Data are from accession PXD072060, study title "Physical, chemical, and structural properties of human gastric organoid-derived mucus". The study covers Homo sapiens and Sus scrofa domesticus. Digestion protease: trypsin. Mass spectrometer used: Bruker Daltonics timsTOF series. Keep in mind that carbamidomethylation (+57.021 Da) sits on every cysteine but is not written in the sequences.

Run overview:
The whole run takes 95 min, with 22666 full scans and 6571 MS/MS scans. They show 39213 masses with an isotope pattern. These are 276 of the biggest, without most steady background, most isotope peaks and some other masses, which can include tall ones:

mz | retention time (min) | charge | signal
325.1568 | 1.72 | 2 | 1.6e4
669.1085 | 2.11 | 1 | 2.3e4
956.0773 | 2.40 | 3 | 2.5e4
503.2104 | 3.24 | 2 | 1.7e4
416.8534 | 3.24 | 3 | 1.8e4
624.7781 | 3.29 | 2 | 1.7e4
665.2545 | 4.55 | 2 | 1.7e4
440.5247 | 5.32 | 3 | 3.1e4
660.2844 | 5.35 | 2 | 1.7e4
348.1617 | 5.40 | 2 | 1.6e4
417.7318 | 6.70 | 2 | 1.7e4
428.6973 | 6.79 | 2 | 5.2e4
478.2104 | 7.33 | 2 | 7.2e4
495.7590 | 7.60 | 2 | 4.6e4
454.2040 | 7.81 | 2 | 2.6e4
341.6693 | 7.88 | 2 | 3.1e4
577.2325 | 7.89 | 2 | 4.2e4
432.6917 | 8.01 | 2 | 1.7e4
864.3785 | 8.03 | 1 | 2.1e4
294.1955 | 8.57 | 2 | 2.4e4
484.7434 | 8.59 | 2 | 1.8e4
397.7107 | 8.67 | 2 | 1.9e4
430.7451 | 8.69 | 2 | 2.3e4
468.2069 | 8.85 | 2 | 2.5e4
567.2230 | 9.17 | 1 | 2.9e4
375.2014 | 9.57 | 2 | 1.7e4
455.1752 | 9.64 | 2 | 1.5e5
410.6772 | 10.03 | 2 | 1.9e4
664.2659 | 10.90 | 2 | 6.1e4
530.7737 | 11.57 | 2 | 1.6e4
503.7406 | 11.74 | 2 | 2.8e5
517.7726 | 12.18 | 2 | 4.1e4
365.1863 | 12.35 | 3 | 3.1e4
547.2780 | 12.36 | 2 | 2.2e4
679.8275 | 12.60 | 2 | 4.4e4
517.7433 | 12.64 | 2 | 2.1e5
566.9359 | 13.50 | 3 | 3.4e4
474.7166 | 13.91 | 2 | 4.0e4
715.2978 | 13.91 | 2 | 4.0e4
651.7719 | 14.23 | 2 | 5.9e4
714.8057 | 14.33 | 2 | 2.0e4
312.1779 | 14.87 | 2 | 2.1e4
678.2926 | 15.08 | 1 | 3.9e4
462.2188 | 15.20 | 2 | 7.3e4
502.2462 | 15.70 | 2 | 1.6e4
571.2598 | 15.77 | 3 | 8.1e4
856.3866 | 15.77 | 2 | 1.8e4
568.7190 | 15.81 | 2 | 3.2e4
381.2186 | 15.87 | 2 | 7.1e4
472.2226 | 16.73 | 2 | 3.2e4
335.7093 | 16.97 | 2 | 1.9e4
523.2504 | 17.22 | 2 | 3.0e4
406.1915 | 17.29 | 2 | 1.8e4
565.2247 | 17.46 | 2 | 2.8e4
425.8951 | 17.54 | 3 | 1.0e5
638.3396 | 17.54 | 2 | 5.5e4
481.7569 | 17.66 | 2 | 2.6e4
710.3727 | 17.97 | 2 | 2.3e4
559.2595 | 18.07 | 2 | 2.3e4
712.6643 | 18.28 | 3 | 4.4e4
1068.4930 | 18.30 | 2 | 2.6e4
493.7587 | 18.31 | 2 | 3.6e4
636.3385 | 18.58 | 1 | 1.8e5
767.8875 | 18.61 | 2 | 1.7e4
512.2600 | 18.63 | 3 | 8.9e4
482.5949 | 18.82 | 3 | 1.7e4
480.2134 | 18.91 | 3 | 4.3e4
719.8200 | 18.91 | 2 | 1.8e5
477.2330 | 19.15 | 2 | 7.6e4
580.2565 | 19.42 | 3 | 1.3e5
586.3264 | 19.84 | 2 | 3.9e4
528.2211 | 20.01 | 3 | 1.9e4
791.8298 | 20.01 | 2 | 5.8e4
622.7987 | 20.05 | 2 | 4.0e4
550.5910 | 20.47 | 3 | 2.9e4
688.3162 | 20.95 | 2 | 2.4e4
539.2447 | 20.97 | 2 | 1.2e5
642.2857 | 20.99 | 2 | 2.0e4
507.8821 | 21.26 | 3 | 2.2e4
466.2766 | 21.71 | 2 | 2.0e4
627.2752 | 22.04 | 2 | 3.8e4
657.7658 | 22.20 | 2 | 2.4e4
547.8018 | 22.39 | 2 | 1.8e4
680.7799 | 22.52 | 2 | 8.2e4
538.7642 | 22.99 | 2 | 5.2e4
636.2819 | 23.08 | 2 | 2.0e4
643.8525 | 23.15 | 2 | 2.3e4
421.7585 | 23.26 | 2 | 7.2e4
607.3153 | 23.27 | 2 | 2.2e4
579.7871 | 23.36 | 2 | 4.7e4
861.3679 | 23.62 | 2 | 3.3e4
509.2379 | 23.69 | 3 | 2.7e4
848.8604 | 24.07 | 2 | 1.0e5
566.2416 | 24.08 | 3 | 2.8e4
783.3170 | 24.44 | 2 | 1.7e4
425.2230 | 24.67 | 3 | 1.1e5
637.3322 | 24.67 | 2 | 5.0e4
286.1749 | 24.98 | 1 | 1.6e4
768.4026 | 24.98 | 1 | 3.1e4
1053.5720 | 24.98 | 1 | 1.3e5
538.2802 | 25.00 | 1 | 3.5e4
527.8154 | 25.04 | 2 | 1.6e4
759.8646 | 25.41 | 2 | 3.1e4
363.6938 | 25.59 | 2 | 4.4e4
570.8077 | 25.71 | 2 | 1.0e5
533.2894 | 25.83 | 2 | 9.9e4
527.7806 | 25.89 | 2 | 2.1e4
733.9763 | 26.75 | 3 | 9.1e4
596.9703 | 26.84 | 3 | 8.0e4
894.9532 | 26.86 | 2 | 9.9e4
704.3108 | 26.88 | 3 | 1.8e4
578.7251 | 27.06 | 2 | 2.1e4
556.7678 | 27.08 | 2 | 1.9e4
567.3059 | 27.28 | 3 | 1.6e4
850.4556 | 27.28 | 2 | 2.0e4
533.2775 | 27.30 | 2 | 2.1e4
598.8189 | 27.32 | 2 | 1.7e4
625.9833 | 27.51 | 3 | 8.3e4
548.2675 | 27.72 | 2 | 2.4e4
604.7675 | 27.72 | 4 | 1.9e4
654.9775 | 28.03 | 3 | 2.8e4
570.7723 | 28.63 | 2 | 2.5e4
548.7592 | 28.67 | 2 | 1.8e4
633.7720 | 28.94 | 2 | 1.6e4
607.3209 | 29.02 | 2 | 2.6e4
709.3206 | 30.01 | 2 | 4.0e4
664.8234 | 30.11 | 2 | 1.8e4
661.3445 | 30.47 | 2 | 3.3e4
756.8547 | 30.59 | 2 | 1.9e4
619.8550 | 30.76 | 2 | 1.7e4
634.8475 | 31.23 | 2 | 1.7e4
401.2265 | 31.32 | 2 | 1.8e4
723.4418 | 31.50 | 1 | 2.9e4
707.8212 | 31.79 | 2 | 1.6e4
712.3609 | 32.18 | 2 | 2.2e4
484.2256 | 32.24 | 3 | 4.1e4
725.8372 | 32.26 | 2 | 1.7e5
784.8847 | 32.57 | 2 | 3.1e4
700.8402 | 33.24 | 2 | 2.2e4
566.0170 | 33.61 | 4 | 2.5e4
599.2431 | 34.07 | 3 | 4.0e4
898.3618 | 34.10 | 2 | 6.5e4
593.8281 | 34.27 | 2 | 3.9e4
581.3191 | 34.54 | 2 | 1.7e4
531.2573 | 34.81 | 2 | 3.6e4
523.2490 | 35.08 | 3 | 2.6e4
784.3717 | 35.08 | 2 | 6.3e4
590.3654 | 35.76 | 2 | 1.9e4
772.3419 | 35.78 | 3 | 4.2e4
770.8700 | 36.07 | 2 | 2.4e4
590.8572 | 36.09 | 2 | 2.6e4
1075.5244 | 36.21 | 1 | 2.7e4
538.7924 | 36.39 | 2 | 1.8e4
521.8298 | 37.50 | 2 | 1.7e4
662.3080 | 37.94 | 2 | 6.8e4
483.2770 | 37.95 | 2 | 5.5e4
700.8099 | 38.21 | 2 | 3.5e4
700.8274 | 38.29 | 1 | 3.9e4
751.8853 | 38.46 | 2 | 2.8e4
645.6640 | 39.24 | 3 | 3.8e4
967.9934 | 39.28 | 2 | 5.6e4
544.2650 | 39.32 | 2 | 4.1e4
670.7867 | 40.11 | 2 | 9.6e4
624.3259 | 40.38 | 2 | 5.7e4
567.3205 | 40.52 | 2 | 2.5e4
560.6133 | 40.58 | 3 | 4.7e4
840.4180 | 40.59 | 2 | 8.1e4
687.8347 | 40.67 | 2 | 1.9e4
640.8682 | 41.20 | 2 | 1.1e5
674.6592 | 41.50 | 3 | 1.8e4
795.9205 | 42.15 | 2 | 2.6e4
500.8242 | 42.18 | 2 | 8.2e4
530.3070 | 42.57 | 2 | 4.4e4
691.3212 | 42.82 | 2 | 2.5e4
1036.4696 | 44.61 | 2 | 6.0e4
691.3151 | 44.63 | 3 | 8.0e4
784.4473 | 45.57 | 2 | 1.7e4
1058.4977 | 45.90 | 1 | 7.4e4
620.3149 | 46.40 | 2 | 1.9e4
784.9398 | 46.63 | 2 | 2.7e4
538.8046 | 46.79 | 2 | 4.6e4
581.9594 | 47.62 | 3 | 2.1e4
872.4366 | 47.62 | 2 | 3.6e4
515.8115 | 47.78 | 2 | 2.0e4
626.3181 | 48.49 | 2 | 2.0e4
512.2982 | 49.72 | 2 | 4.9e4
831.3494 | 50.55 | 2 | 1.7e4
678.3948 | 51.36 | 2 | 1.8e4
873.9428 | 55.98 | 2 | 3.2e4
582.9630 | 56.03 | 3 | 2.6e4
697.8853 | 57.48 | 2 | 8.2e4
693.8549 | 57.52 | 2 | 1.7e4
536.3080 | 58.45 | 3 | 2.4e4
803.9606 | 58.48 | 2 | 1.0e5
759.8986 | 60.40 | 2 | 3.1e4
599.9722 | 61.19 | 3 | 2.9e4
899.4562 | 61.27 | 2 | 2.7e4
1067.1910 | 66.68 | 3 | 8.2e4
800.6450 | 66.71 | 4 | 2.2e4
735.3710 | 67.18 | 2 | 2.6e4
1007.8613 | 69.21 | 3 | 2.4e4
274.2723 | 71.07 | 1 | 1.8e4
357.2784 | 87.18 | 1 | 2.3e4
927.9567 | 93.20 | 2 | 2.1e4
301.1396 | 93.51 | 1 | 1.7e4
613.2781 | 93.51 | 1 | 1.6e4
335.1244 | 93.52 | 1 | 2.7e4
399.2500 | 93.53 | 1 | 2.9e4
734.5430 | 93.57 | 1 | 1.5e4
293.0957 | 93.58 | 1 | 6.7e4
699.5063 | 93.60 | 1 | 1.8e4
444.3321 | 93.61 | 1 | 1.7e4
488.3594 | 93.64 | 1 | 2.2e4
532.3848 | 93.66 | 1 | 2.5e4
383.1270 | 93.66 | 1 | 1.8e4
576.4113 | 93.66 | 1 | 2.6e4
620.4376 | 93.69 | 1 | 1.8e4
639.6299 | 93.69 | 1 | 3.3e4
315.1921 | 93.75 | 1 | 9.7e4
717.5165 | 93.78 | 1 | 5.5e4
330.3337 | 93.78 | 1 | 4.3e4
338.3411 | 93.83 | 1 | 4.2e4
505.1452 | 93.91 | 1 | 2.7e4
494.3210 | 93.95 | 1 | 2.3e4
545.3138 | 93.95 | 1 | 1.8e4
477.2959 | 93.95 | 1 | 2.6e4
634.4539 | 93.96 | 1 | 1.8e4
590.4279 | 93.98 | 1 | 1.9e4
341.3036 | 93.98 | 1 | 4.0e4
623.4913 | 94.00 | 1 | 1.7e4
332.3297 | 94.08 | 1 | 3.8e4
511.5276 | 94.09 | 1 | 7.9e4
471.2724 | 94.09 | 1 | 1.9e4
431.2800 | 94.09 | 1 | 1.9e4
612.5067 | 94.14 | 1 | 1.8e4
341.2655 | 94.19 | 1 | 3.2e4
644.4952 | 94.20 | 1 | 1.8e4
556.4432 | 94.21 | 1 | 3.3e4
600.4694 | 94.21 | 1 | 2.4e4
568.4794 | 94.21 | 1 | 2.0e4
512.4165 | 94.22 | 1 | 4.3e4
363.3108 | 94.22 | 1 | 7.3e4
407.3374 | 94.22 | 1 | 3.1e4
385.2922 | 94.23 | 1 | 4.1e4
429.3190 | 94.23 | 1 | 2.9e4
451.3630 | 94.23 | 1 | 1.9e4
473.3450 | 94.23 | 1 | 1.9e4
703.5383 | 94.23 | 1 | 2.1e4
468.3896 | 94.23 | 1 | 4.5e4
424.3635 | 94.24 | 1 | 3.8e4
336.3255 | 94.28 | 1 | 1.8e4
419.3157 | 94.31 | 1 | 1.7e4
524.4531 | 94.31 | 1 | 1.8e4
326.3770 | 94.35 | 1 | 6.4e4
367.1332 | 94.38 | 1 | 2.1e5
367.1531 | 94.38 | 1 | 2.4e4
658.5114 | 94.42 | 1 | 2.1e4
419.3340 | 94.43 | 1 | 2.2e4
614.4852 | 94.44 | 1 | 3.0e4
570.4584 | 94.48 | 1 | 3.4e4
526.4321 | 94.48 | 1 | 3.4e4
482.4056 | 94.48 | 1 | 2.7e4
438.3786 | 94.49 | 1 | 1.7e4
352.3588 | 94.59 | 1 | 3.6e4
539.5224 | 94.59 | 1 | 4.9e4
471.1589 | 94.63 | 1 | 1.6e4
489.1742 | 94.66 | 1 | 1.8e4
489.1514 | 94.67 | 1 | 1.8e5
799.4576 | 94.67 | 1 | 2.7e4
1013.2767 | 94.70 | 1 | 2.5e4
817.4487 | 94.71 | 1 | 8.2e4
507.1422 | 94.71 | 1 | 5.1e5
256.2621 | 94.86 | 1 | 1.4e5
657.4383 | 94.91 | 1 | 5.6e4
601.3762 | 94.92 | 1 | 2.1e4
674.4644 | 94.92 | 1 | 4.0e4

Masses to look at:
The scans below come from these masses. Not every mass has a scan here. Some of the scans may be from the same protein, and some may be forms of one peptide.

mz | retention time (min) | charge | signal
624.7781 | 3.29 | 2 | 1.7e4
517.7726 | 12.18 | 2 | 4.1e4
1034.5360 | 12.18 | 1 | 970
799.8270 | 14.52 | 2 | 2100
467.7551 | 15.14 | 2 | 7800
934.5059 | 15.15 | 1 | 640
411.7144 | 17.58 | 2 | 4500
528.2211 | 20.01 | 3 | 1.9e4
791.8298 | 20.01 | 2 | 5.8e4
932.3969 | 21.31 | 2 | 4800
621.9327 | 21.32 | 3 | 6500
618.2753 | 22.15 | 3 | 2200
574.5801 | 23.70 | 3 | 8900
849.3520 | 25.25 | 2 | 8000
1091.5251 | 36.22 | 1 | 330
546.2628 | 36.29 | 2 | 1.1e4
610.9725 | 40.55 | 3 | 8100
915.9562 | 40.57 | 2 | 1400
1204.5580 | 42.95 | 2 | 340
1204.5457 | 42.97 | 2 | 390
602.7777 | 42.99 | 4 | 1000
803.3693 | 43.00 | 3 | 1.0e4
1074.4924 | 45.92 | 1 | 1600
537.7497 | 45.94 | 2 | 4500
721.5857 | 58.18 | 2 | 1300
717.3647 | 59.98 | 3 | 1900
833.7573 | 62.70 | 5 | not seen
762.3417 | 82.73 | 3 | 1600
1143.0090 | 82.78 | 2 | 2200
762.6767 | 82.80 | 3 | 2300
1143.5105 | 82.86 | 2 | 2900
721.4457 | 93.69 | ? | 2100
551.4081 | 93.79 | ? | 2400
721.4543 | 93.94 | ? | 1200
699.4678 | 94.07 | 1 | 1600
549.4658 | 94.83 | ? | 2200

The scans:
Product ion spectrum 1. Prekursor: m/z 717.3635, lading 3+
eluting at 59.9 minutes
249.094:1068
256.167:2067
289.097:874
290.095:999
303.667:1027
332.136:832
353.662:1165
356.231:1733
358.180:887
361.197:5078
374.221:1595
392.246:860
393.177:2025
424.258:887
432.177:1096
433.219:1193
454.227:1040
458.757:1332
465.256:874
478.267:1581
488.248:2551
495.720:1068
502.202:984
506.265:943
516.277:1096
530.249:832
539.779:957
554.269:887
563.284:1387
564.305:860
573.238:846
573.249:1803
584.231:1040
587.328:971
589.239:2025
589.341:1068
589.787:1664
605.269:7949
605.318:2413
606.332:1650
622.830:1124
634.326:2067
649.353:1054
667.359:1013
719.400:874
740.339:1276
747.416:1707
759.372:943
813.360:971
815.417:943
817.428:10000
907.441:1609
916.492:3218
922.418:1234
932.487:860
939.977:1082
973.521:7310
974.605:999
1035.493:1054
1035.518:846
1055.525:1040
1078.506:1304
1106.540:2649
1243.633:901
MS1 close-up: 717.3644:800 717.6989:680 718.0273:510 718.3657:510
Peptide candidates:
1. ALASYVAACQAAGVVIEDWR (confidence 99%)
Protein: IgGFc-binding protein (FCGBP, Q9Y6R7)
Peak identities: 361.197 [y_2+]; 605.269 [y_4+]; 817.428 [y_6+]; 916.492 [y_7+]; 973.521 [y_8+]; 1243.633 [y_11+]; 256.167 [b_3+]; 506.265 [b_5+]; 605.318 [b_6+]; 747.416 [b_8+]; 907.441 [b_9+]; 1035.493 [b_10+]; 1106.540 [b_11+]; 488.248 [b_5-H2O+]; 587.328 [b_6-H2O+]; 478.267 [a_5+]; 289.097 [internal-CQ]

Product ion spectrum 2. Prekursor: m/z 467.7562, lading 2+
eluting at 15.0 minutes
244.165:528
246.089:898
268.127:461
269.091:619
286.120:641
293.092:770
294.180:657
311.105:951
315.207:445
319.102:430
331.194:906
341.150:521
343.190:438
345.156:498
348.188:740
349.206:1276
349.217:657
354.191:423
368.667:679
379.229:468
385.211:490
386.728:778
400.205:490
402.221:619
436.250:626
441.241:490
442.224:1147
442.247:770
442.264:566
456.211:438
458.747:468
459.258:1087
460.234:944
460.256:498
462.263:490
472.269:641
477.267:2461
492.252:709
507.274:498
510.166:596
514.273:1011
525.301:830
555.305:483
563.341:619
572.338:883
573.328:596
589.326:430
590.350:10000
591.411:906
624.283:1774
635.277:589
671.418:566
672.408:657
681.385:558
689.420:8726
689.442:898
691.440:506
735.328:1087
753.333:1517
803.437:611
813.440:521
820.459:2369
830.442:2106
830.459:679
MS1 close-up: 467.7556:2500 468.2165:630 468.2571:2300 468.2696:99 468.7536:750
Peptide candidates:
1. NMVLQTTK (confidence 99%)
Protein: IgGFc-binding protein (FCGBP, Q9Y6R7)
Peak identities: 349.206 [y_3+]; 477.267 [y_4+]; 590.350 [y_5+]; 689.420 [y_6+]; 820.459 [y_7+]; 246.089 [b_2+]; 345.156 [b_3+]; 331.194 [y_3-H2O+]; 459.258 [y_4-H2O+]; 460.234 [y_4-NH3+]; 572.338 [y_5-H2O+]; 573.328 [y_5-NH3+]; 803.437 [y_7-NH3+]; 402.221 [y_7-NH3++]; 458.747 [prec-H2O++]; 442.264 [internal-VLQT]

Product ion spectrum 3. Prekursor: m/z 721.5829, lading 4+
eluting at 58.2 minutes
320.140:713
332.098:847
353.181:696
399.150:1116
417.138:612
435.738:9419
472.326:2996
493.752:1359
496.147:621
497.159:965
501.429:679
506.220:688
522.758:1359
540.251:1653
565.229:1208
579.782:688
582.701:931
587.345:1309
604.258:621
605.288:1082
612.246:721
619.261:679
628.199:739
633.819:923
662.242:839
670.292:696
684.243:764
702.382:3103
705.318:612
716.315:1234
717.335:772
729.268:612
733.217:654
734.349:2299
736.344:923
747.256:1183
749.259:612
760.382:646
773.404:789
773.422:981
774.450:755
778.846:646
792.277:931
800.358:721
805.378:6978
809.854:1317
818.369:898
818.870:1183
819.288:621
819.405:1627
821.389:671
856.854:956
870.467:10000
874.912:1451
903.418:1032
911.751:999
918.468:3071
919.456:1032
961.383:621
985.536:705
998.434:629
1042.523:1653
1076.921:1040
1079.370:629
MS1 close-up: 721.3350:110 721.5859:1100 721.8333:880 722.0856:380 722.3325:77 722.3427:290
Peptide candidates:
1. VPSSYAEALCGLCGNFN[Deamidated]GDPADDLALR (confidence 75%)
2. VPSSYAEALCGLCGN[Deamidated]FNGDPADDLALR (confidence 20%)
Positional isomers that this scan does not fully resolve.
Protein: IgGFc-binding protein (FCGBP, Q9Y6R7)
Peak identities (top candidate): 472.326 [y_4+]; 587.345 [y_5+]; 702.382 [y_6+]; 773.422 [y_7+]; 870.467 [y_8+]; 435.738 [y_8++]; 1042.523 [y_10+]; 818.369 [y_15++]; 874.912 [y_16++]; 903.418 [y_17++]; 605.288 [b_6+]; 734.349 [b_7+]; 805.378 [b_8+]; 918.468 [b_9+]; 809.854 [y_15-NH3++]; 353.181 [b_4-H2O+]; 716.315 [b_7-H2O+]; 717.335 [prec-NH3++++]; 818.870 [y_15++ iso1]

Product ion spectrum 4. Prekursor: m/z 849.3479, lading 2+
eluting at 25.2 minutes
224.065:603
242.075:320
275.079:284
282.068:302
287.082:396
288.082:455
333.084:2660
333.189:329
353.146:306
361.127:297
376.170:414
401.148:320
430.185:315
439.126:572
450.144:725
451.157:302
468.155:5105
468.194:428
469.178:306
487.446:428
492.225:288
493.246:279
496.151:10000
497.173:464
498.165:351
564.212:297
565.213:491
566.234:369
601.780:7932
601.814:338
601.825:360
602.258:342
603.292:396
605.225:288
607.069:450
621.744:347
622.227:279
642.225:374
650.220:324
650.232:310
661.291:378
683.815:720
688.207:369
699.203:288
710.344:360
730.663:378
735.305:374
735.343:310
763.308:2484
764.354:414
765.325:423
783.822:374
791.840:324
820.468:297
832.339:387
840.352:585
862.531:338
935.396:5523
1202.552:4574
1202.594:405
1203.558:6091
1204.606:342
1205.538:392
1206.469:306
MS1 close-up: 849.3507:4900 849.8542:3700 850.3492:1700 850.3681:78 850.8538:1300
Peptide candidates:
1. N[Deamidated]CGYPGISPEECASR (confidence 30%)
Protein: Trefoil factor 2 (TFF2, Q03403), if the peptide is right
Peak identities: 333.189 [y_3+]; 935.396 [y_8+]; 468.194 [y_8++]; 1202.552 [y_11+]; 601.780 [y_11++]; 791.840 [y_14++]; 333.084 [b_3+]; 496.151 [b_4+]; 650.220 [b_6+]; 763.308 [b_7+]; 605.225 [y_5-NH3+]; 832.339 [b_8-H2O+]; 468.155 [a_4+]; 622.227 [a_6+]; 840.352 [prec-H2O++]; 1203.558 [y_11+ iso1]

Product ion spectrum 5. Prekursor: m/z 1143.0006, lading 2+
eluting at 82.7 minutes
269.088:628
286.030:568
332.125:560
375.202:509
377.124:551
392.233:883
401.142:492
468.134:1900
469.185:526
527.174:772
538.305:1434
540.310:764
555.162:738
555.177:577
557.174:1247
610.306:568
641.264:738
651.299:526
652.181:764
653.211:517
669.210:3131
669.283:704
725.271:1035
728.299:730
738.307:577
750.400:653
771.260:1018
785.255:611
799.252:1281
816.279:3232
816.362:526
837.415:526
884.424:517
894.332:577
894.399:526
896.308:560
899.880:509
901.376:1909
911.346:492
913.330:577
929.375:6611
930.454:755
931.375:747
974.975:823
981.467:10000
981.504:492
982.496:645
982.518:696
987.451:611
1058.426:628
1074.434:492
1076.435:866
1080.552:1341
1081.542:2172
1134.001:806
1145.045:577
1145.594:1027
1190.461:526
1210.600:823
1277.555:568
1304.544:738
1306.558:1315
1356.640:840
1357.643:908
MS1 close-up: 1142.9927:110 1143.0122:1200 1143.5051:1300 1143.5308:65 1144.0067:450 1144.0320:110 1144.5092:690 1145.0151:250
Peptide candidates:
1. CCFSNFIFEVPWCFFPK (confidence 99%)
Protein: Trefoil factor 2 (TFF2, Q03403)
Peak identities: 538.305 [y_4+]; 884.424 [y_6+]; 981.467 [y_7+]; 1080.552 [y_8+]; 1356.640 [y_10+]; 468.134 [b_3+]; 555.162 [b_4+]; 669.210 [b_5+]; 816.279 [b_6+]; 929.375 [b_7+]; 1076.435 [b_8+]; 1304.544 [b_10+]; 652.181 [b_5-NH3+]; 799.252 [b_6-NH3+]; 911.346 [b_7-H2O+]; 1058.426 [b_8-H2O+]; 527.174 [a_4+]; 901.376 [a_7+]; 1134.001 [prec-H2O++]; 375.202 [internal-NFI]; 738.307 [internal-PWCFF]; 1357.643 [y_10+ iso1]

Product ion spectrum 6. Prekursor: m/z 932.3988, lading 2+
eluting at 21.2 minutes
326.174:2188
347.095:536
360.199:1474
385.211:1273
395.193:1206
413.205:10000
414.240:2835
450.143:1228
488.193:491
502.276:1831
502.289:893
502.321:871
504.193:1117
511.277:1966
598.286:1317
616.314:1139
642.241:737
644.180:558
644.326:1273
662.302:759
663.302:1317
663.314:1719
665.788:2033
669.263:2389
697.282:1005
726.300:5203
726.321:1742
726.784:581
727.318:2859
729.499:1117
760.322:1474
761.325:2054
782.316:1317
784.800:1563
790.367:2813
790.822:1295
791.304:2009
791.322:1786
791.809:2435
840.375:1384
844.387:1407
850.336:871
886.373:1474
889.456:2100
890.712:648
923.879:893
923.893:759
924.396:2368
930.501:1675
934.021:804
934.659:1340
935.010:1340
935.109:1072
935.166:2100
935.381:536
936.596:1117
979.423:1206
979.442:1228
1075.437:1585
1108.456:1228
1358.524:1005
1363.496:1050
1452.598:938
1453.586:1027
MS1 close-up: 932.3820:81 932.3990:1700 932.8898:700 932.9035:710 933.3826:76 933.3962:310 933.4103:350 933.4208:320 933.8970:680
Peptide candidates:
1. SPVEPSCEGMQCAAGQR (confidence 90%)
Protein: IgGFc-binding protein (FCGBP, Q9Y6R7)
Peak identities: 360.199 [y_3+]; 502.276 [y_5+]; 662.302 [y_6+]; 790.367 [y_7+]; 726.300 [y_13++]; 790.822 [y_14++]; 413.205 [b_4+]; 886.373 [b_8+]; 669.263 [y_12-NH3++]; 395.193 [b_4-H2O+]; 385.211 [a_4+]; 923.879 [prec-NH3++]; 326.174 [internal-PVE]; 791.322 [y_14++ iso1]

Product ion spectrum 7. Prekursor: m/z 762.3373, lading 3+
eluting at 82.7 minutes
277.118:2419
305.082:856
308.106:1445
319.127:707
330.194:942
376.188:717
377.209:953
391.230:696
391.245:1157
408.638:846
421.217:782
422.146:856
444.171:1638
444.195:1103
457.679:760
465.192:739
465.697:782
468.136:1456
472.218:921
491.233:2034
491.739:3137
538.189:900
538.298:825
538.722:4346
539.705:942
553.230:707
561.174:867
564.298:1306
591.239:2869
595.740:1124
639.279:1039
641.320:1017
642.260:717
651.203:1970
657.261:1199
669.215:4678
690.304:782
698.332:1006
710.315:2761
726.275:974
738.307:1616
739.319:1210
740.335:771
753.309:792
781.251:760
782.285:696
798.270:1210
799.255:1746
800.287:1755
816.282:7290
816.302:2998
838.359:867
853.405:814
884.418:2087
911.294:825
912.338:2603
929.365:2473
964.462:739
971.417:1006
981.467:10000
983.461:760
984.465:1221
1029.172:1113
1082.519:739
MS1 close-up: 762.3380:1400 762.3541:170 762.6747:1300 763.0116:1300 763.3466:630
The same neutral mass as scan 5, in a different charge state and at about the same time. Shared peaks include that scan's b_3+, b_5+, b_6+, b_7+, y_4+, y_6+ and y_7+.
Peptide candidates:
1. CCFSNFIFEVPWCFFPK (confidence 99%)
Protein: Trefoil factor 2 (TFF2, Q03403)
Peak identities: 391.230 [y_3+]; 538.298 [y_4+]; 698.332 [y_5+]; 884.418 [y_6+]; 981.467 [y_7+]; 491.233 [y_7++]; 468.136 [b_3+]; 669.215 [b_5+]; 816.282 [b_6+]; 929.365 [b_7+]; 651.203 [b_5-H2O+]; 798.270 [b_6-H2O+]; 799.255 [b_6-NH3+]; 912.338 [b_7-NH3+]; 376.188 [internal-FEV]; 444.171 [internal-PWC]; 591.239 [internal-PWCF]; 738.307 [internal-PWCFF]

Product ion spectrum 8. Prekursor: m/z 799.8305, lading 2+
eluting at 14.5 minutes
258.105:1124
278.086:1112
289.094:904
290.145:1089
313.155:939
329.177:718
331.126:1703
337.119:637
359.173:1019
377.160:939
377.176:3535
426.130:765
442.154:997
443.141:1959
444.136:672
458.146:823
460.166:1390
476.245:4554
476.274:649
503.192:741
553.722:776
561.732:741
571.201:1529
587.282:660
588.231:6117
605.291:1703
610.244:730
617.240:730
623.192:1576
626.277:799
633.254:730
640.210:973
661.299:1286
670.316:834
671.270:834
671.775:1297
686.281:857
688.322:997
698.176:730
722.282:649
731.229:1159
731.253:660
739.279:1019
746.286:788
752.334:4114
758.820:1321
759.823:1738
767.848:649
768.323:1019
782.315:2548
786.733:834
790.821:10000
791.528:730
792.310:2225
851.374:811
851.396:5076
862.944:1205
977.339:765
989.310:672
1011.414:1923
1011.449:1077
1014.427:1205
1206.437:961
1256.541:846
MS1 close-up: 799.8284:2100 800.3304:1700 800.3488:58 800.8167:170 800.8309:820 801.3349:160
Peptide candidates:
1. QESDQCVM[Oxidation]EVSDR (confidence 99%)
Protein: Trefoil factor 2 (TFF2, Q03403)
Peak identities: 290.145 [y_2+]; 377.176 [y_3+]; 476.245 [y_4+]; 605.291 [y_5+]; 752.334 [y_6+]; 851.396 [y_7+]; 1011.414 [y_8+]; 671.270 [y_11++]; 258.105 [b_2+]; 460.166 [b_4+]; 588.231 [b_5+]; 359.173 [y_3-H2O+]; 587.282 [y_5-H2O+]; 688.322 [y_6-CH4SO+]; 561.732 [y_9-NH3++]; 442.154 [b_4-H2O+]; 443.141 [b_4-NH3+]; 571.201 [b_5-NH3+]; 731.229 [b_6-NH3+]; 977.339 [b_8-NH3+]; 790.821 [prec-H2O++]; 289.094 [internal-QC]; 331.126 [internal-SDQ]; 503.192 [internal-DQCV]; 671.775 [y_11++ iso1]

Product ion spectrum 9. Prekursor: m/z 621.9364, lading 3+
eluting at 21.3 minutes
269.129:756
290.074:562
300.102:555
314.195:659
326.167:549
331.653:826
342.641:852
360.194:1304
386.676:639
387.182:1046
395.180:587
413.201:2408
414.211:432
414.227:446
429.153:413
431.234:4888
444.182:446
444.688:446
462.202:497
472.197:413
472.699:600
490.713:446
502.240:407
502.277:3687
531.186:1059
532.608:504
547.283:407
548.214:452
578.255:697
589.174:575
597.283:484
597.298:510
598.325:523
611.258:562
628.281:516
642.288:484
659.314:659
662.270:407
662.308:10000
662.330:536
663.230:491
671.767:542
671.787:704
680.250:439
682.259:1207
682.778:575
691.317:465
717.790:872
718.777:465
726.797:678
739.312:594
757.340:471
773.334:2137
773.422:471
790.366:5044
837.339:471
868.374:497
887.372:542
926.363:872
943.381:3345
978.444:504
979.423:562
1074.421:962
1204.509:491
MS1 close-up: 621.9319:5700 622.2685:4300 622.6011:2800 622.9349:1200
Same neutral mass as scan 6, in a different charge state and at about the same time. The peaks in common include that scan's b_4+, y_3+, y_5+, y_6+ and y_7+.
Peptide candidates:
1. SPVEPSCEGMQCAAGQR (confidence 99%)
Protein: IgGFc-binding protein (FCGBP, Q9Y6R7)
Peak identities: 360.194 [y_3+]; 431.234 [y_4+]; 502.277 [y_5+]; 662.308 [y_6+]; 331.653 [y_6++]; 790.366 [y_7+]; 413.201 [b_4+]; 597.283 [b_6+]; 943.381 [b_9+]; 1074.421 [b_10+]; 414.211 [y_4-NH3+]; 773.334 [y_7-NH3+]; 717.790 [y_13-NH3++]; 739.312 [b_7-H2O+]; 531.186 [internal-PSCEG]

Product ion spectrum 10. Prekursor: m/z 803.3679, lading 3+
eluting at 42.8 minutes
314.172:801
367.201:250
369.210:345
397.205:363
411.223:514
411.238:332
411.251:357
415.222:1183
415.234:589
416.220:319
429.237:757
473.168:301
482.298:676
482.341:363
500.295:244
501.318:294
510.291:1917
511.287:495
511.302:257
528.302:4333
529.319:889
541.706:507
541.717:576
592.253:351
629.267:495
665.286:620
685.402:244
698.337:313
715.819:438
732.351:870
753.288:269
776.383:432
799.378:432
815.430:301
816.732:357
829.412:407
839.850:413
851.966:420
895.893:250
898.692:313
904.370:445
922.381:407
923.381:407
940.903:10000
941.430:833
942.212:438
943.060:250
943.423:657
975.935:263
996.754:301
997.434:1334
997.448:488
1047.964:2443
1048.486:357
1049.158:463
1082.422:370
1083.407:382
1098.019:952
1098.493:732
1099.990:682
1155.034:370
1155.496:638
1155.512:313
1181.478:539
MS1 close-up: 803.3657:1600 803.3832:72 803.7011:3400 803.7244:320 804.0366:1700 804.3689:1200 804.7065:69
Peptide candidates:
1. VDVTLPSSYHGAVCGLCGNMDR (confidence 90%)
Protein: IgGFc-binding protein (FCGBP, Q9Y6R7)
Peak identities: 592.253 [y_5+]; 922.381 [y_8+]; 1082.422 [y_9+]; 541.717 [y_9++]; 1181.478 [y_10+]; 940.903 [y_17++]; 997.434 [y_18++]; 1047.964 [y_19++]; 314.172 [b_3+]; 415.222 [b_4+]; 528.302 [b_5+]; 904.370 [y_8-H2O+]; 839.850 [y_15-H2O++]; 397.205 [b_4-H2O+]; 510.291 [b_5-H2O+]; 429.237 [internal-DVTL]; 629.267 [internal-PSSYHG]; 923.381 [y_8+ iso1]

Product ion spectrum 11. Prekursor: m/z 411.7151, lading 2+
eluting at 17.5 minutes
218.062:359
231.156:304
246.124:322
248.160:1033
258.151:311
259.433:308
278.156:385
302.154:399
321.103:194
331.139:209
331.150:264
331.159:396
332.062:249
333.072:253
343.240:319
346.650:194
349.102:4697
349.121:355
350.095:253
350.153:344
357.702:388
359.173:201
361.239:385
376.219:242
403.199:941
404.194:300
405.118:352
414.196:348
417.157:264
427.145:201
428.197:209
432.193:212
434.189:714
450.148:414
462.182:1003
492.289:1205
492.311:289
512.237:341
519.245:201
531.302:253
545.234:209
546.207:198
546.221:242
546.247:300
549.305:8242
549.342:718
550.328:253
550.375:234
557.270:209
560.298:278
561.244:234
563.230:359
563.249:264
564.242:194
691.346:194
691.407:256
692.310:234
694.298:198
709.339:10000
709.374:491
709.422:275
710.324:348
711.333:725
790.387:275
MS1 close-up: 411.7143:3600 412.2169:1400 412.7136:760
Peptide candidates:
1. LCGMLTK (confidence 98%)
Protein: IgGFc-binding protein (FCGBP, Q9Y6R7)
Peak identities: 248.160 [y_2+]; 361.239 [y_3+]; 492.289 [y_4+]; 549.305 [y_5+]; 709.339 [y_6+]; 331.139 [b_3+]; 462.182 [b_4+]; 343.240 [y_3-H2O+]; 531.302 [y_5-H2O+]; 692.310 [y_6-NH3+]; 246.124 [a_2+]; 434.189 [a_4+]; 403.199 [prec-NH3++]; 302.154 [internal-GML]; 349.102 [internal-CGM]

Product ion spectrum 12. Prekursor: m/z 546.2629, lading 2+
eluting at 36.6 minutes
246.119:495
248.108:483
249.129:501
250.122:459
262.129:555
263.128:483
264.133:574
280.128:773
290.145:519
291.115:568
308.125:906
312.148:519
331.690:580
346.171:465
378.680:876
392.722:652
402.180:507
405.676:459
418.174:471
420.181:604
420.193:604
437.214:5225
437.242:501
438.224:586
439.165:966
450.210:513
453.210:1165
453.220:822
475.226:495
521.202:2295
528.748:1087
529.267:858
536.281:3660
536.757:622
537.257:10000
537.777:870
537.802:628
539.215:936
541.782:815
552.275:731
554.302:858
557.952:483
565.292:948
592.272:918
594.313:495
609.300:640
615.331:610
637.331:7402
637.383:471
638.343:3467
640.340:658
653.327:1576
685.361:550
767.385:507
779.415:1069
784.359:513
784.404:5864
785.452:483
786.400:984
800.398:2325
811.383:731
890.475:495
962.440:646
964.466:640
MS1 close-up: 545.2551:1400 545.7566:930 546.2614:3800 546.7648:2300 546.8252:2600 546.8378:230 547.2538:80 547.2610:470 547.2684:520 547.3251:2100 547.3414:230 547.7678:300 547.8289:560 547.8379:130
Peptide candidates:
1. QYYTVFDR (confidence 99%)
Protein: Pepsin A (PGA, P00791, Sus scrofa)
Peak identities: 290.145 [y_2+]; 437.214 [y_3+]; 536.281 [y_4+]; 637.331 [y_5+]; 800.398 [y_6+]; 420.193 [y_3-NH3+]; 539.215 [b_4-NH3+]; 784.359 [b_6-H2O+]; 264.133 [a_2+]; 537.257 [prec-H2O++]

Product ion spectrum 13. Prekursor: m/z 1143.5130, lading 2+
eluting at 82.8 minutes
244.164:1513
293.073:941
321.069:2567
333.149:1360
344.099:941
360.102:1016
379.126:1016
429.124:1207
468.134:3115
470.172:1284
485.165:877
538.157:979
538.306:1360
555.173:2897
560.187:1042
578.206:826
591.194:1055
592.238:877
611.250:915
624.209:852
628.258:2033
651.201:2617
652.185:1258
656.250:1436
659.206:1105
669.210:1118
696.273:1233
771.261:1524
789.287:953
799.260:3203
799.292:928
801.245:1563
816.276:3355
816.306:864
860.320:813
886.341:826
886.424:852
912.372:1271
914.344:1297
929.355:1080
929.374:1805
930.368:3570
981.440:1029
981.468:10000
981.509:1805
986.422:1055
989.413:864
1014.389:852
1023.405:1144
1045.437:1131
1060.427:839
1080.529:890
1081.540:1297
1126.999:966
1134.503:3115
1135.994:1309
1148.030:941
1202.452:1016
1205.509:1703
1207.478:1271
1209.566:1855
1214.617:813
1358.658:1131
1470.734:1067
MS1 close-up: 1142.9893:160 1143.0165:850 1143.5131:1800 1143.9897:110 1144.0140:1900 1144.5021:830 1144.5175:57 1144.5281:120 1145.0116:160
Peptide candidates:
1. CCFSNFIFEVPWCFFPK with an M+1 precursor (confidence 99%)
Protein: Trefoil factor 2 (TFF2, Q03403)
Peak identities: 244.164 [y_2+]; 538.306 [y_4+]; 981.468 [y_7+]; 1080.529 [y_8+]; 1209.566 [y_9+]; 321.069 [b_2+]; 468.134 [b_3+]; 555.173 [b_4+]; 669.210 [b_5+]; 816.276 [b_6+]; 929.374 [b_7+]; 651.201 [b_5-H2O+]; 652.185 [b_5-NH3+]; 799.260 [b_6-NH3+]; 293.073 [a_2+]; 1134.503 [prec-NH3++]; 1081.540 [y_8+ iso1]

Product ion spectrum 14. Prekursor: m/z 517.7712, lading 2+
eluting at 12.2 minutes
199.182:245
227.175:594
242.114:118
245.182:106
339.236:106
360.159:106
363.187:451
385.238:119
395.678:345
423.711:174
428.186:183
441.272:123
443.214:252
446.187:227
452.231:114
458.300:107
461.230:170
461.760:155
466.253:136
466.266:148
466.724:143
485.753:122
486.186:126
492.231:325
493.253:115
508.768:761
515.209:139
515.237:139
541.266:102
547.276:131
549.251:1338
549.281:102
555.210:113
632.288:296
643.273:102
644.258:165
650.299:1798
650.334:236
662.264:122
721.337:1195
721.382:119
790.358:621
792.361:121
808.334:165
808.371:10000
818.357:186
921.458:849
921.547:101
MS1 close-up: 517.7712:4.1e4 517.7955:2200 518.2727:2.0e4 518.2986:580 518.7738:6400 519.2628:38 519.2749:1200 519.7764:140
Peptide candidates:
1. LLSATGESEK (confidence 99%)
Protein: Tetraspanin-8 (TSPAN8, P19075)
Peak identities: 363.187 [y_3+]; 492.231 [y_4+]; 549.251 [y_5+]; 650.299 [y_6+]; 721.337 [y_7+]; 808.371 [y_8+]; 921.458 [y_9+]; 461.230 [y_9++]; 227.175 [b_2+]; 632.288 [y_6-H2O+]; 790.358 [y_8-H2O+]; 395.678 [y_8-H2O++]; 452.231 [y_9-H2O++]; 199.182 [a_2+]; 508.768 [prec-H2O++]

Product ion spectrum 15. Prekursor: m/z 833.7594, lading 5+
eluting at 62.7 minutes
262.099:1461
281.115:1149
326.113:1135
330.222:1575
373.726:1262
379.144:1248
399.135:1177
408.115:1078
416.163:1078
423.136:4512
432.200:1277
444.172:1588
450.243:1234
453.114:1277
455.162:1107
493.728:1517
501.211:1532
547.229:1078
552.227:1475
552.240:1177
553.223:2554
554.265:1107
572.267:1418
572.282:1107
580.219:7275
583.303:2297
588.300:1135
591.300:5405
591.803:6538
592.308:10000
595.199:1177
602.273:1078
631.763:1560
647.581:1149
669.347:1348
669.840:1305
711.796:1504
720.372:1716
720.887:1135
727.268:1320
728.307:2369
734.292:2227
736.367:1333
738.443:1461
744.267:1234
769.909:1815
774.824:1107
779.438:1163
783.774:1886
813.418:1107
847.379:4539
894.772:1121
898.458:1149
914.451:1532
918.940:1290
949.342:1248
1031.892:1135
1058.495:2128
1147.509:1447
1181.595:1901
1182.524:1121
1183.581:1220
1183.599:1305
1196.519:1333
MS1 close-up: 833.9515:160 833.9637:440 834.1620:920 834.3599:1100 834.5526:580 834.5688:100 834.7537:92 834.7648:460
Peptide candidates:
1. TNCGFPGITSDQCFDNGCCFDSSVTGVPWCFHPLPK (confidence 60%)
Protein: Trefoil factor 2 (TFF2, Q03403), if the peptide is right
Peak identities: 738.443 [y_6+]; 898.458 [y_7+]; 1181.595 [y_9+]; 591.300 [y_9++]; 669.347 [y_11++]; 1147.509 [y_19++]; 580.219 [b_5+]; 734.292 [b_7+]; 847.379 [b_8+]; 1058.495 [y_18-H2O++]; 552.227 [a_5+]; 423.136 [internal-CFD]; 444.172 [internal-PWC]; 591.803 [y_9++ iso1]

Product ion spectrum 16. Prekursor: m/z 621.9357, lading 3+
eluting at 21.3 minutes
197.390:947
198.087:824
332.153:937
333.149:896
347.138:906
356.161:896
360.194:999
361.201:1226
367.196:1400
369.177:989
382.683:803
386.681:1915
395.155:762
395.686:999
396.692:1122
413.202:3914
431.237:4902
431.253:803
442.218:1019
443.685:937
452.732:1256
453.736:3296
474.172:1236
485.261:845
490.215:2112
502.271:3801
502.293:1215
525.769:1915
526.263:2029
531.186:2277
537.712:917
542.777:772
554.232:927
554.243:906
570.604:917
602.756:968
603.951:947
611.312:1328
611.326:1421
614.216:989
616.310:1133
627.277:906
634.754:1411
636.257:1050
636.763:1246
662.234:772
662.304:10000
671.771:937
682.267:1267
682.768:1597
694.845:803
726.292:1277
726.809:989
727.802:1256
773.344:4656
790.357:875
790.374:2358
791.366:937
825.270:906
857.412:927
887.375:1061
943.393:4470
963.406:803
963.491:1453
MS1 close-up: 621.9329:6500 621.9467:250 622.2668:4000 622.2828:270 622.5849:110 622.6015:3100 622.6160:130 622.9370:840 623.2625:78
Same precursor as scan 9 and at about the same time. The peaks in common include that scan's b_4+, b_9+, y_3+, y_4+, y_5+, y_6+ and y_7+.
Peptide candidates:
1. SPVEPSCEGMQCAAGQR (confidence 99%)
Protein: IgGFc-binding protein (FCGBP, Q9Y6R7)
Peak identities: 360.194 [y_3+]; 431.237 [y_4+]; 502.271 [y_5+]; 662.304 [y_6+]; 790.357 [y_7+]; 395.686 [y_7++]; 554.232 [y_10++]; 726.292 [y_13++]; 413.202 [b_4+]; 943.393 [b_9+]; 773.344 [y_7-NH3+]; 531.186 [internal-PSCEG]

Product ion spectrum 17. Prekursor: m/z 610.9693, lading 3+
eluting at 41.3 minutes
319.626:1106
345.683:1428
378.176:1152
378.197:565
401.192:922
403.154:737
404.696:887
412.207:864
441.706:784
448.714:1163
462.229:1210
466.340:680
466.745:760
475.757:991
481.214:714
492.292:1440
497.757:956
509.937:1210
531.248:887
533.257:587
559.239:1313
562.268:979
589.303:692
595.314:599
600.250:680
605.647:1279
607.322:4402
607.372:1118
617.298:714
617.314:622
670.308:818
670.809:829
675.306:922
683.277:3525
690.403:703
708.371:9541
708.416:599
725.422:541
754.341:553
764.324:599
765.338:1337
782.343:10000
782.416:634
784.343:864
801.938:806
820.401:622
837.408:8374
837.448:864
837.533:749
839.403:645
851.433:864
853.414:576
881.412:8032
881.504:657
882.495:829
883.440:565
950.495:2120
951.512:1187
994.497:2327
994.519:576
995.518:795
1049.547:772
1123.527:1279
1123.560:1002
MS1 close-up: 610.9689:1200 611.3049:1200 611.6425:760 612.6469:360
Peptide candidates:
1. ASQHGSDVVIETDFGLR (confidence 99%)
Protein: IgGFc-binding protein (FCGBP, Q9Y6R7)
Peak identities: 492.292 [y_4+]; 607.322 [y_5+]; 708.371 [y_6+]; 837.408 [y_7+]; 950.495 [y_8+]; 475.757 [y_8++]; 1049.547 [y_9+]; 481.214 [b_5+]; 683.277 [b_7+]; 782.343 [b_8+]; 881.412 [b_9+]; 994.497 [b_10+]; 497.757 [b_10++]; 1123.527 [b_11+]; 562.268 [b_11++]; 670.308 [b_13++]; 589.303 [y_5-H2O+]; 345.683 [y_6-H2O++]; 466.745 [y_8-H2O++]; 764.324 [b_8-H2O+]; 853.414 [a_9+]; 670.809 [b_13++ iso1]

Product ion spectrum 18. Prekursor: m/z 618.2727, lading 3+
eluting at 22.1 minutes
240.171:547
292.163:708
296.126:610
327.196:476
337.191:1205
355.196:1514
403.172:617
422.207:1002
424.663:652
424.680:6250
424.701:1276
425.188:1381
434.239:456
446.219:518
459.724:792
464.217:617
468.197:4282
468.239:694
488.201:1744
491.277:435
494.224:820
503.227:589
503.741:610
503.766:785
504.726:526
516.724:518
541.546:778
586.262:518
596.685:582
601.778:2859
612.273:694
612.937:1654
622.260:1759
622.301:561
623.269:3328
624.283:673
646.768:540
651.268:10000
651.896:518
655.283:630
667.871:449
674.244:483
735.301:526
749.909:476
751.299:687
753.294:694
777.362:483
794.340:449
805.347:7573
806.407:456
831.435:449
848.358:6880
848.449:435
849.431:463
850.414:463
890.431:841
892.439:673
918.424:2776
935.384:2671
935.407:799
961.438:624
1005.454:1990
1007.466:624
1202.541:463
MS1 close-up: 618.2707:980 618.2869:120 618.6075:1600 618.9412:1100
Peptide candidates:
1. RNCGYPGISPEECASR (confidence 90%)
Protein: Trefoil factor 2 (TFF2, Q03403)
Peak identities: 622.260 [y_5+]; 751.299 [y_6+]; 848.358 [y_7+]; 424.680 [y_7++]; 935.384 [y_8+]; 468.197 [y_8++]; 1202.541 [y_11+]; 601.778 [y_11++]; 488.201 [b_4+]; 651.268 [b_5+]; 805.347 [b_7+]; 403.172 [b_7++]; 918.424 [b_8+]; 1005.454 [b_9+]; 503.227 [b_9++]; 494.224 [b_9-H2O++]; 623.269 [a_5+]; 890.431 [a_8+]; 612.273 [prec-H2O+++]; 355.196 [internal-PGIS]; 674.244 [internal-PEECAS]

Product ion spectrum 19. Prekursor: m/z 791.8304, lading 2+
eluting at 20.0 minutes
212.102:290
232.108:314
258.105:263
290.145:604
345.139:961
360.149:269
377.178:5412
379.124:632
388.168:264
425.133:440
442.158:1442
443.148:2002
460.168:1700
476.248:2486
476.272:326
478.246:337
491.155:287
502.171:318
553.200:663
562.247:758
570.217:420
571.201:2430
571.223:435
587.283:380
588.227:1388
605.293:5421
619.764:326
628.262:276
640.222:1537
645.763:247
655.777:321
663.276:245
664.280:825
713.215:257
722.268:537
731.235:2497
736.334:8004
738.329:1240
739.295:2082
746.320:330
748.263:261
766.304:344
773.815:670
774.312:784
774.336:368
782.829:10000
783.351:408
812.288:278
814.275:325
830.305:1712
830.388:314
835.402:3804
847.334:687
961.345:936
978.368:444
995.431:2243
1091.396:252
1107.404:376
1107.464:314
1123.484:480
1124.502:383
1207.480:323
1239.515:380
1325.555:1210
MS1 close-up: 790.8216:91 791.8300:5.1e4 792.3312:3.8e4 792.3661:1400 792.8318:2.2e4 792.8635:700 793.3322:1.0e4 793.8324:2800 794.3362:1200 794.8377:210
Against scan 8, the neutral mass is about 16.00 Da lighter. Shared peaks include that scan's b_2+, b_4+, b_5+, y_2+, y_3+, y_4+ and y_5+. Shifted by that mass, divided by the ion's charge: scan 8's y_6+ to 736.334, y_7+ to 835.402, y_8+ to 995.431, y_11++ to 663.276.
Peptide candidates:
1. QESDQCVMEVSDR (confidence 99%)
Protein: Trefoil factor 2 (TFF2, Q03403)
Peak identities: 290.145 [y_2+]; 377.178 [y_3+]; 476.248 [y_4+]; 605.293 [y_5+]; 736.334 [y_6+]; 835.402 [y_7+]; 995.431 [y_8+]; 1123.484 [y_9+]; 562.247 [y_9++]; 619.764 [y_10++]; 1325.555 [y_11+]; 663.276 [y_11++]; 258.105 [b_2+]; 345.139 [b_3+]; 460.168 [b_4+]; 588.227 [b_5+]; 748.263 [b_6+]; 847.334 [b_7+]; 978.368 [b_8+]; 1107.404 [b_9+]; 360.149 [y_3-NH3+]; 587.283 [y_5-H2O+]; 442.158 [b_4-H2O+]; 443.148 [b_4-NH3+]; 570.217 [b_5-H2O+]; 571.201 [b_5-NH3+]; 731.235 [b_6-NH3+]; 830.305 [b_7-NH3+]; 961.345 [b_8-NH3+]; 782.829 [prec-H2O++]; 388.168 [internal-QCV]; 491.155 [internal-SDQC]

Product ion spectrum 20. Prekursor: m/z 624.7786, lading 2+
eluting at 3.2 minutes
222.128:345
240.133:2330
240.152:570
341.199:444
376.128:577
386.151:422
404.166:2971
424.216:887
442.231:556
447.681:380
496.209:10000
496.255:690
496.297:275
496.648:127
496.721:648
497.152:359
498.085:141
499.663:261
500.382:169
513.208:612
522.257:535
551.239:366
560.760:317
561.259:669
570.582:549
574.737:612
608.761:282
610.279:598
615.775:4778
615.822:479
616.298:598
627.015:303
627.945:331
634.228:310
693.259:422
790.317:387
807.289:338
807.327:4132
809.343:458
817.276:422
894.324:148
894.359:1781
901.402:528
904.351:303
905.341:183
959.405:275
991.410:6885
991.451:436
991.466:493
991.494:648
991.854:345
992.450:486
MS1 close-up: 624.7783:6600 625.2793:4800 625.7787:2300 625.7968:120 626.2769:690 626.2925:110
Peptide candidates:
1. EKPSPCQCSR (confidence 65%)
Protein: Trefoil factor 2 (TFF2, Q03403), if the peptide is right
Peak identities: 807.327 [y_6+]; 404.166 [y_6++]; 894.359 [y_7+]; 447.681 [y_7++]; 991.410 [y_8+]; 496.209 [y_8++]; 442.231 [b_4+]; 240.133 [b_2-H2O+]; 424.216 [b_4-H2O+]; 522.257 [b_5-NH3+]; 615.775 [prec-H2O++]; 376.128 [internal-QCS]; 386.151 [internal-PCQ]

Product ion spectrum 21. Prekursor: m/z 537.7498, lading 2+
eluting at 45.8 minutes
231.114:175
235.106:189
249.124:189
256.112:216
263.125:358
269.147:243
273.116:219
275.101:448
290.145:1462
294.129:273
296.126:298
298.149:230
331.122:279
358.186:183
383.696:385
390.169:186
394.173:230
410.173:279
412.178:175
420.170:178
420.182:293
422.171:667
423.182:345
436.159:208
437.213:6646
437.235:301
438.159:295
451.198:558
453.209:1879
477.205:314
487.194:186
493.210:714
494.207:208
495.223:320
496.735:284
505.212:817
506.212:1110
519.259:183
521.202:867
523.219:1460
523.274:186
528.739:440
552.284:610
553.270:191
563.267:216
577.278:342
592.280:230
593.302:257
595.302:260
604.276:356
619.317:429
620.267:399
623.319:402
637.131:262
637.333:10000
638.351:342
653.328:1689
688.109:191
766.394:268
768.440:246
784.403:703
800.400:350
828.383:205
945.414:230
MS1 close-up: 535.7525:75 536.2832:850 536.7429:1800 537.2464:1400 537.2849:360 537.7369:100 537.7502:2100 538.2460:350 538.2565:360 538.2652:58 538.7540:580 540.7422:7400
Against scan 12, the neutral mass is about 17.03 Da lighter. Recurring here: that scan's y_2+, y_3+, y_5+ and y_6+.
Peptide candidates:
1. [Gln->pyro-Glu]-QYYTVFDR (confidence 90%)
Protein: Pepsin A (PGA, P00791, Sus scrofa)
Peak identities: 290.145 [y_2+]; 437.213 [y_3+]; 637.333 [y_5+]; 800.400 [y_6+]; 275.101 [b_2+]; 438.159 [b_3+]; 273.116 [y_2-NH3+]; 420.182 [y_3-NH3+]; 519.259 [y_4-NH3+]; 619.317 [y_5-H2O+]; 521.202 [b_4-H2O+]; 620.267 [b_5-H2O+]; 410.173 [a_3+]; 528.739 [prec-H2O++]

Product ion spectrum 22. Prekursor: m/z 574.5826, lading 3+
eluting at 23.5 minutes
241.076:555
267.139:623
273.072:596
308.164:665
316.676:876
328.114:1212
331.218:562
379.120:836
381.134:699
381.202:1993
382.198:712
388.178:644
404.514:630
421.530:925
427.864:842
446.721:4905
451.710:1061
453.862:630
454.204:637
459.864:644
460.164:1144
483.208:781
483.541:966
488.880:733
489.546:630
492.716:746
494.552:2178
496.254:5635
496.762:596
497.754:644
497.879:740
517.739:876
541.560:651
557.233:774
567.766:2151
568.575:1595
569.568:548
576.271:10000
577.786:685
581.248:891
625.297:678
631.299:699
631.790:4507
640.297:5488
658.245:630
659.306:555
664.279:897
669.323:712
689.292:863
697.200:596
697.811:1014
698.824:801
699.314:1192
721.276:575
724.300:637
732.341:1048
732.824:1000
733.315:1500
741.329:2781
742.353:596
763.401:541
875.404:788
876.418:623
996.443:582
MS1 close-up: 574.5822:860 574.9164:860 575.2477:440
Peptide candidates:
1. [Gln->pyro-Glu]-QESDQCVMEVSDRR (confidence 99%)
Protein: Trefoil factor 2 (TFF2, Q03403)
Peak identities: 331.218 [y_2+]; 267.139 [y_4++]; 316.676 [y_5++]; 381.202 [y_6++]; 446.721 [y_7++]; 496.254 [y_8++]; 576.271 [y_9++]; 640.297 [y_10++]; 697.811 [y_11++]; 741.329 [y_12++]; 494.552 [y_12+++]; 328.114 [b_3+]; 308.164 [y_5-NH3++]; 875.404 [y_7-NH3+]; 567.766 [y_9-NH3++]; 631.299 [y_10-H2O++]; 631.790 [y_10-NH3++]; 689.292 [y_11-NH3++]; 732.824 [y_12-NH3++]; 568.575 [prec-H2O+++]

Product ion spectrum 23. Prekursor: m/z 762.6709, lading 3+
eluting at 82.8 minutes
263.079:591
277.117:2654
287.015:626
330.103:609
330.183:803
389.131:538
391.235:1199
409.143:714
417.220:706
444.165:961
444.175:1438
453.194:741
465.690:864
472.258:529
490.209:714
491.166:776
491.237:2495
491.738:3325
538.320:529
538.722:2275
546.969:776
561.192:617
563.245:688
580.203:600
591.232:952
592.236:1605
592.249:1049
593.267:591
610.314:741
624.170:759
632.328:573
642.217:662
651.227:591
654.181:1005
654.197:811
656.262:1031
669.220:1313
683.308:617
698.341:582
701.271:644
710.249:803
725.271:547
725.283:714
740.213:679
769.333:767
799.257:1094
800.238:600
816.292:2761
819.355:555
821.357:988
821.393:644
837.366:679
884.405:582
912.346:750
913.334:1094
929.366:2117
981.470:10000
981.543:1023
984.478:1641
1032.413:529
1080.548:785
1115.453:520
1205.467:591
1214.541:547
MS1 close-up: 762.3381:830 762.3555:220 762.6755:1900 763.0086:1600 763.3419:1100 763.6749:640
Peptide candidates:
1. CCFSNFIFEVPWCFFPK with an M+1 precursor (confidence 99%)
Protein: Trefoil factor 2 (TFF2, Q03403)
Peak identities: 391.235 [y_3+]; 698.341 [y_5+]; 884.405 [y_6+]; 981.470 [y_7+]; 491.237 [y_7++]; 1080.548 [y_8+]; 669.220 [b_5+]; 816.292 [b_6+]; 929.366 [b_7+]; 1205.467 [b_9+]; 799.257 [b_6-NH3+]; 912.346 [b_7-NH3+]; 491.738 [y_7++ iso1]

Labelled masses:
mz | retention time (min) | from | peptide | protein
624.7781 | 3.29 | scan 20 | EKPSPCQCSR (uncertain) | TFF2, if the peptide is right
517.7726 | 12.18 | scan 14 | LLSATGESEK | TSPAN8
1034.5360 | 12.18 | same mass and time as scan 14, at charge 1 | LLSATGESEK | TSPAN8
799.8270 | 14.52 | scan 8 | QESDQCVM[Oxidation]EVSDR | TFF2
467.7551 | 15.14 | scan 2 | NMVLQTTK | FCGBP
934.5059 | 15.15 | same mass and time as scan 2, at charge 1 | NMVLQTTK | FCGBP
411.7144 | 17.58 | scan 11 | LCGMLTK | FCGBP
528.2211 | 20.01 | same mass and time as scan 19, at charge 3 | QESDQCVMEVSDR | TFF2
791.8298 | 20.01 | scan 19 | QESDQCVMEVSDR | TFF2
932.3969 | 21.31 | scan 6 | SPVEPSCEGMQCAAGQR | FCGBP
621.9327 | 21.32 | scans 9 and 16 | SPVEPSCEGMQCAAGQR | FCGBP
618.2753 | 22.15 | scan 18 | RNCGYPGISPEECASR | TFF2
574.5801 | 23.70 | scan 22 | [Gln->pyro-Glu]-QESDQCVMEVSDRR | TFF2
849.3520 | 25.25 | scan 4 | N[Deamidated]CGYPGISPEECASR (only a guess) | TFF2, if the peptide is right
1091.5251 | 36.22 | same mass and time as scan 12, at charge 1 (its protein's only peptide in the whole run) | QYYTVFDR | PGA (rests on one peptide)
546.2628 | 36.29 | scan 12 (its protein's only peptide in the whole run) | QYYTVFDR | PGA (rests on one peptide)
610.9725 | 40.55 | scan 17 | ASQHGSDVVIETDFGLR | FCGBP
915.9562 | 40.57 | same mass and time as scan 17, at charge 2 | ASQHGSDVVIETDFGLR | FCGBP
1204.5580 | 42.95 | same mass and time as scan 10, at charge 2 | VDVTLPSSYHGAVCGLCGNMDR | FCGBP
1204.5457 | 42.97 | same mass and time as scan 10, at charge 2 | VDVTLPSSYHGAVCGLCGNMDR | FCGBP
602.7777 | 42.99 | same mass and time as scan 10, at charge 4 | VDVTLPSSYHGAVCGLCGNMDR | FCGBP
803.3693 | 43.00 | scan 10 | VDVTLPSSYHGAVCGLCGNMDR | FCGBP
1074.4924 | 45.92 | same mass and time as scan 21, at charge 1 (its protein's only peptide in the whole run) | [Gln->pyro-Glu]-QYYTVFDR | PGA (rests on one peptide)
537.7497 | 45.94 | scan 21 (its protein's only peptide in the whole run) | [Gln->pyro-Glu]-QYYTVFDR | PGA (rests on one peptide)
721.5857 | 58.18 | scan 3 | VPSSYAEALCGLCGNFN[Deamidated]GDPADDLALR (site uncertain) | FCGBP
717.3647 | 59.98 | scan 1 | ALASYVAACQAAGVVIEDWR | FCGBP
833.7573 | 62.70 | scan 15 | TNCGFPGITSDQCFDNGCCFDSSVTGVPWCFHPLPK (uncertain) | TFF2, if the peptide is right
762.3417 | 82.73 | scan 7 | CCFSNFIFEVPWCFFPK | TFF2
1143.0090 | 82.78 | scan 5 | CCFSNFIFEVPWCFFPK | TFF2
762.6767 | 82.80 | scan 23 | CCFSNFIFEVPWCFFPK with an M+1 precursor | TFF2
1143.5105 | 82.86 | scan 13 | CCFSNFIFEVPWCFFPK with an M+1 precursor | TFF2
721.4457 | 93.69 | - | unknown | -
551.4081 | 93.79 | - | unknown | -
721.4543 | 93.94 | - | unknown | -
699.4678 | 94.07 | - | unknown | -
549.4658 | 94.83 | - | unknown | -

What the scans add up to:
- Scans 1, 2, 3, 6, 9, 10, 11, 16 and 17: 7 peptides of IgGFc-binding protein (FCGBP, Q9Y6R7). These scans cover residues 438-454, 673-679, 991-1017, 1349-1365, 1799-1820, 1922-1941 and 4951-4958 of its 5405 residues.
- Scans 5, 7, 8, 13, 18, 19, 22 and 23: 4 peptides of Trefoil factor 2 (TFF2, Q03403). These scans cover residues 76-104 and 106-122 of its 129 residues. Scans 4, 15 and 20 may belong here too.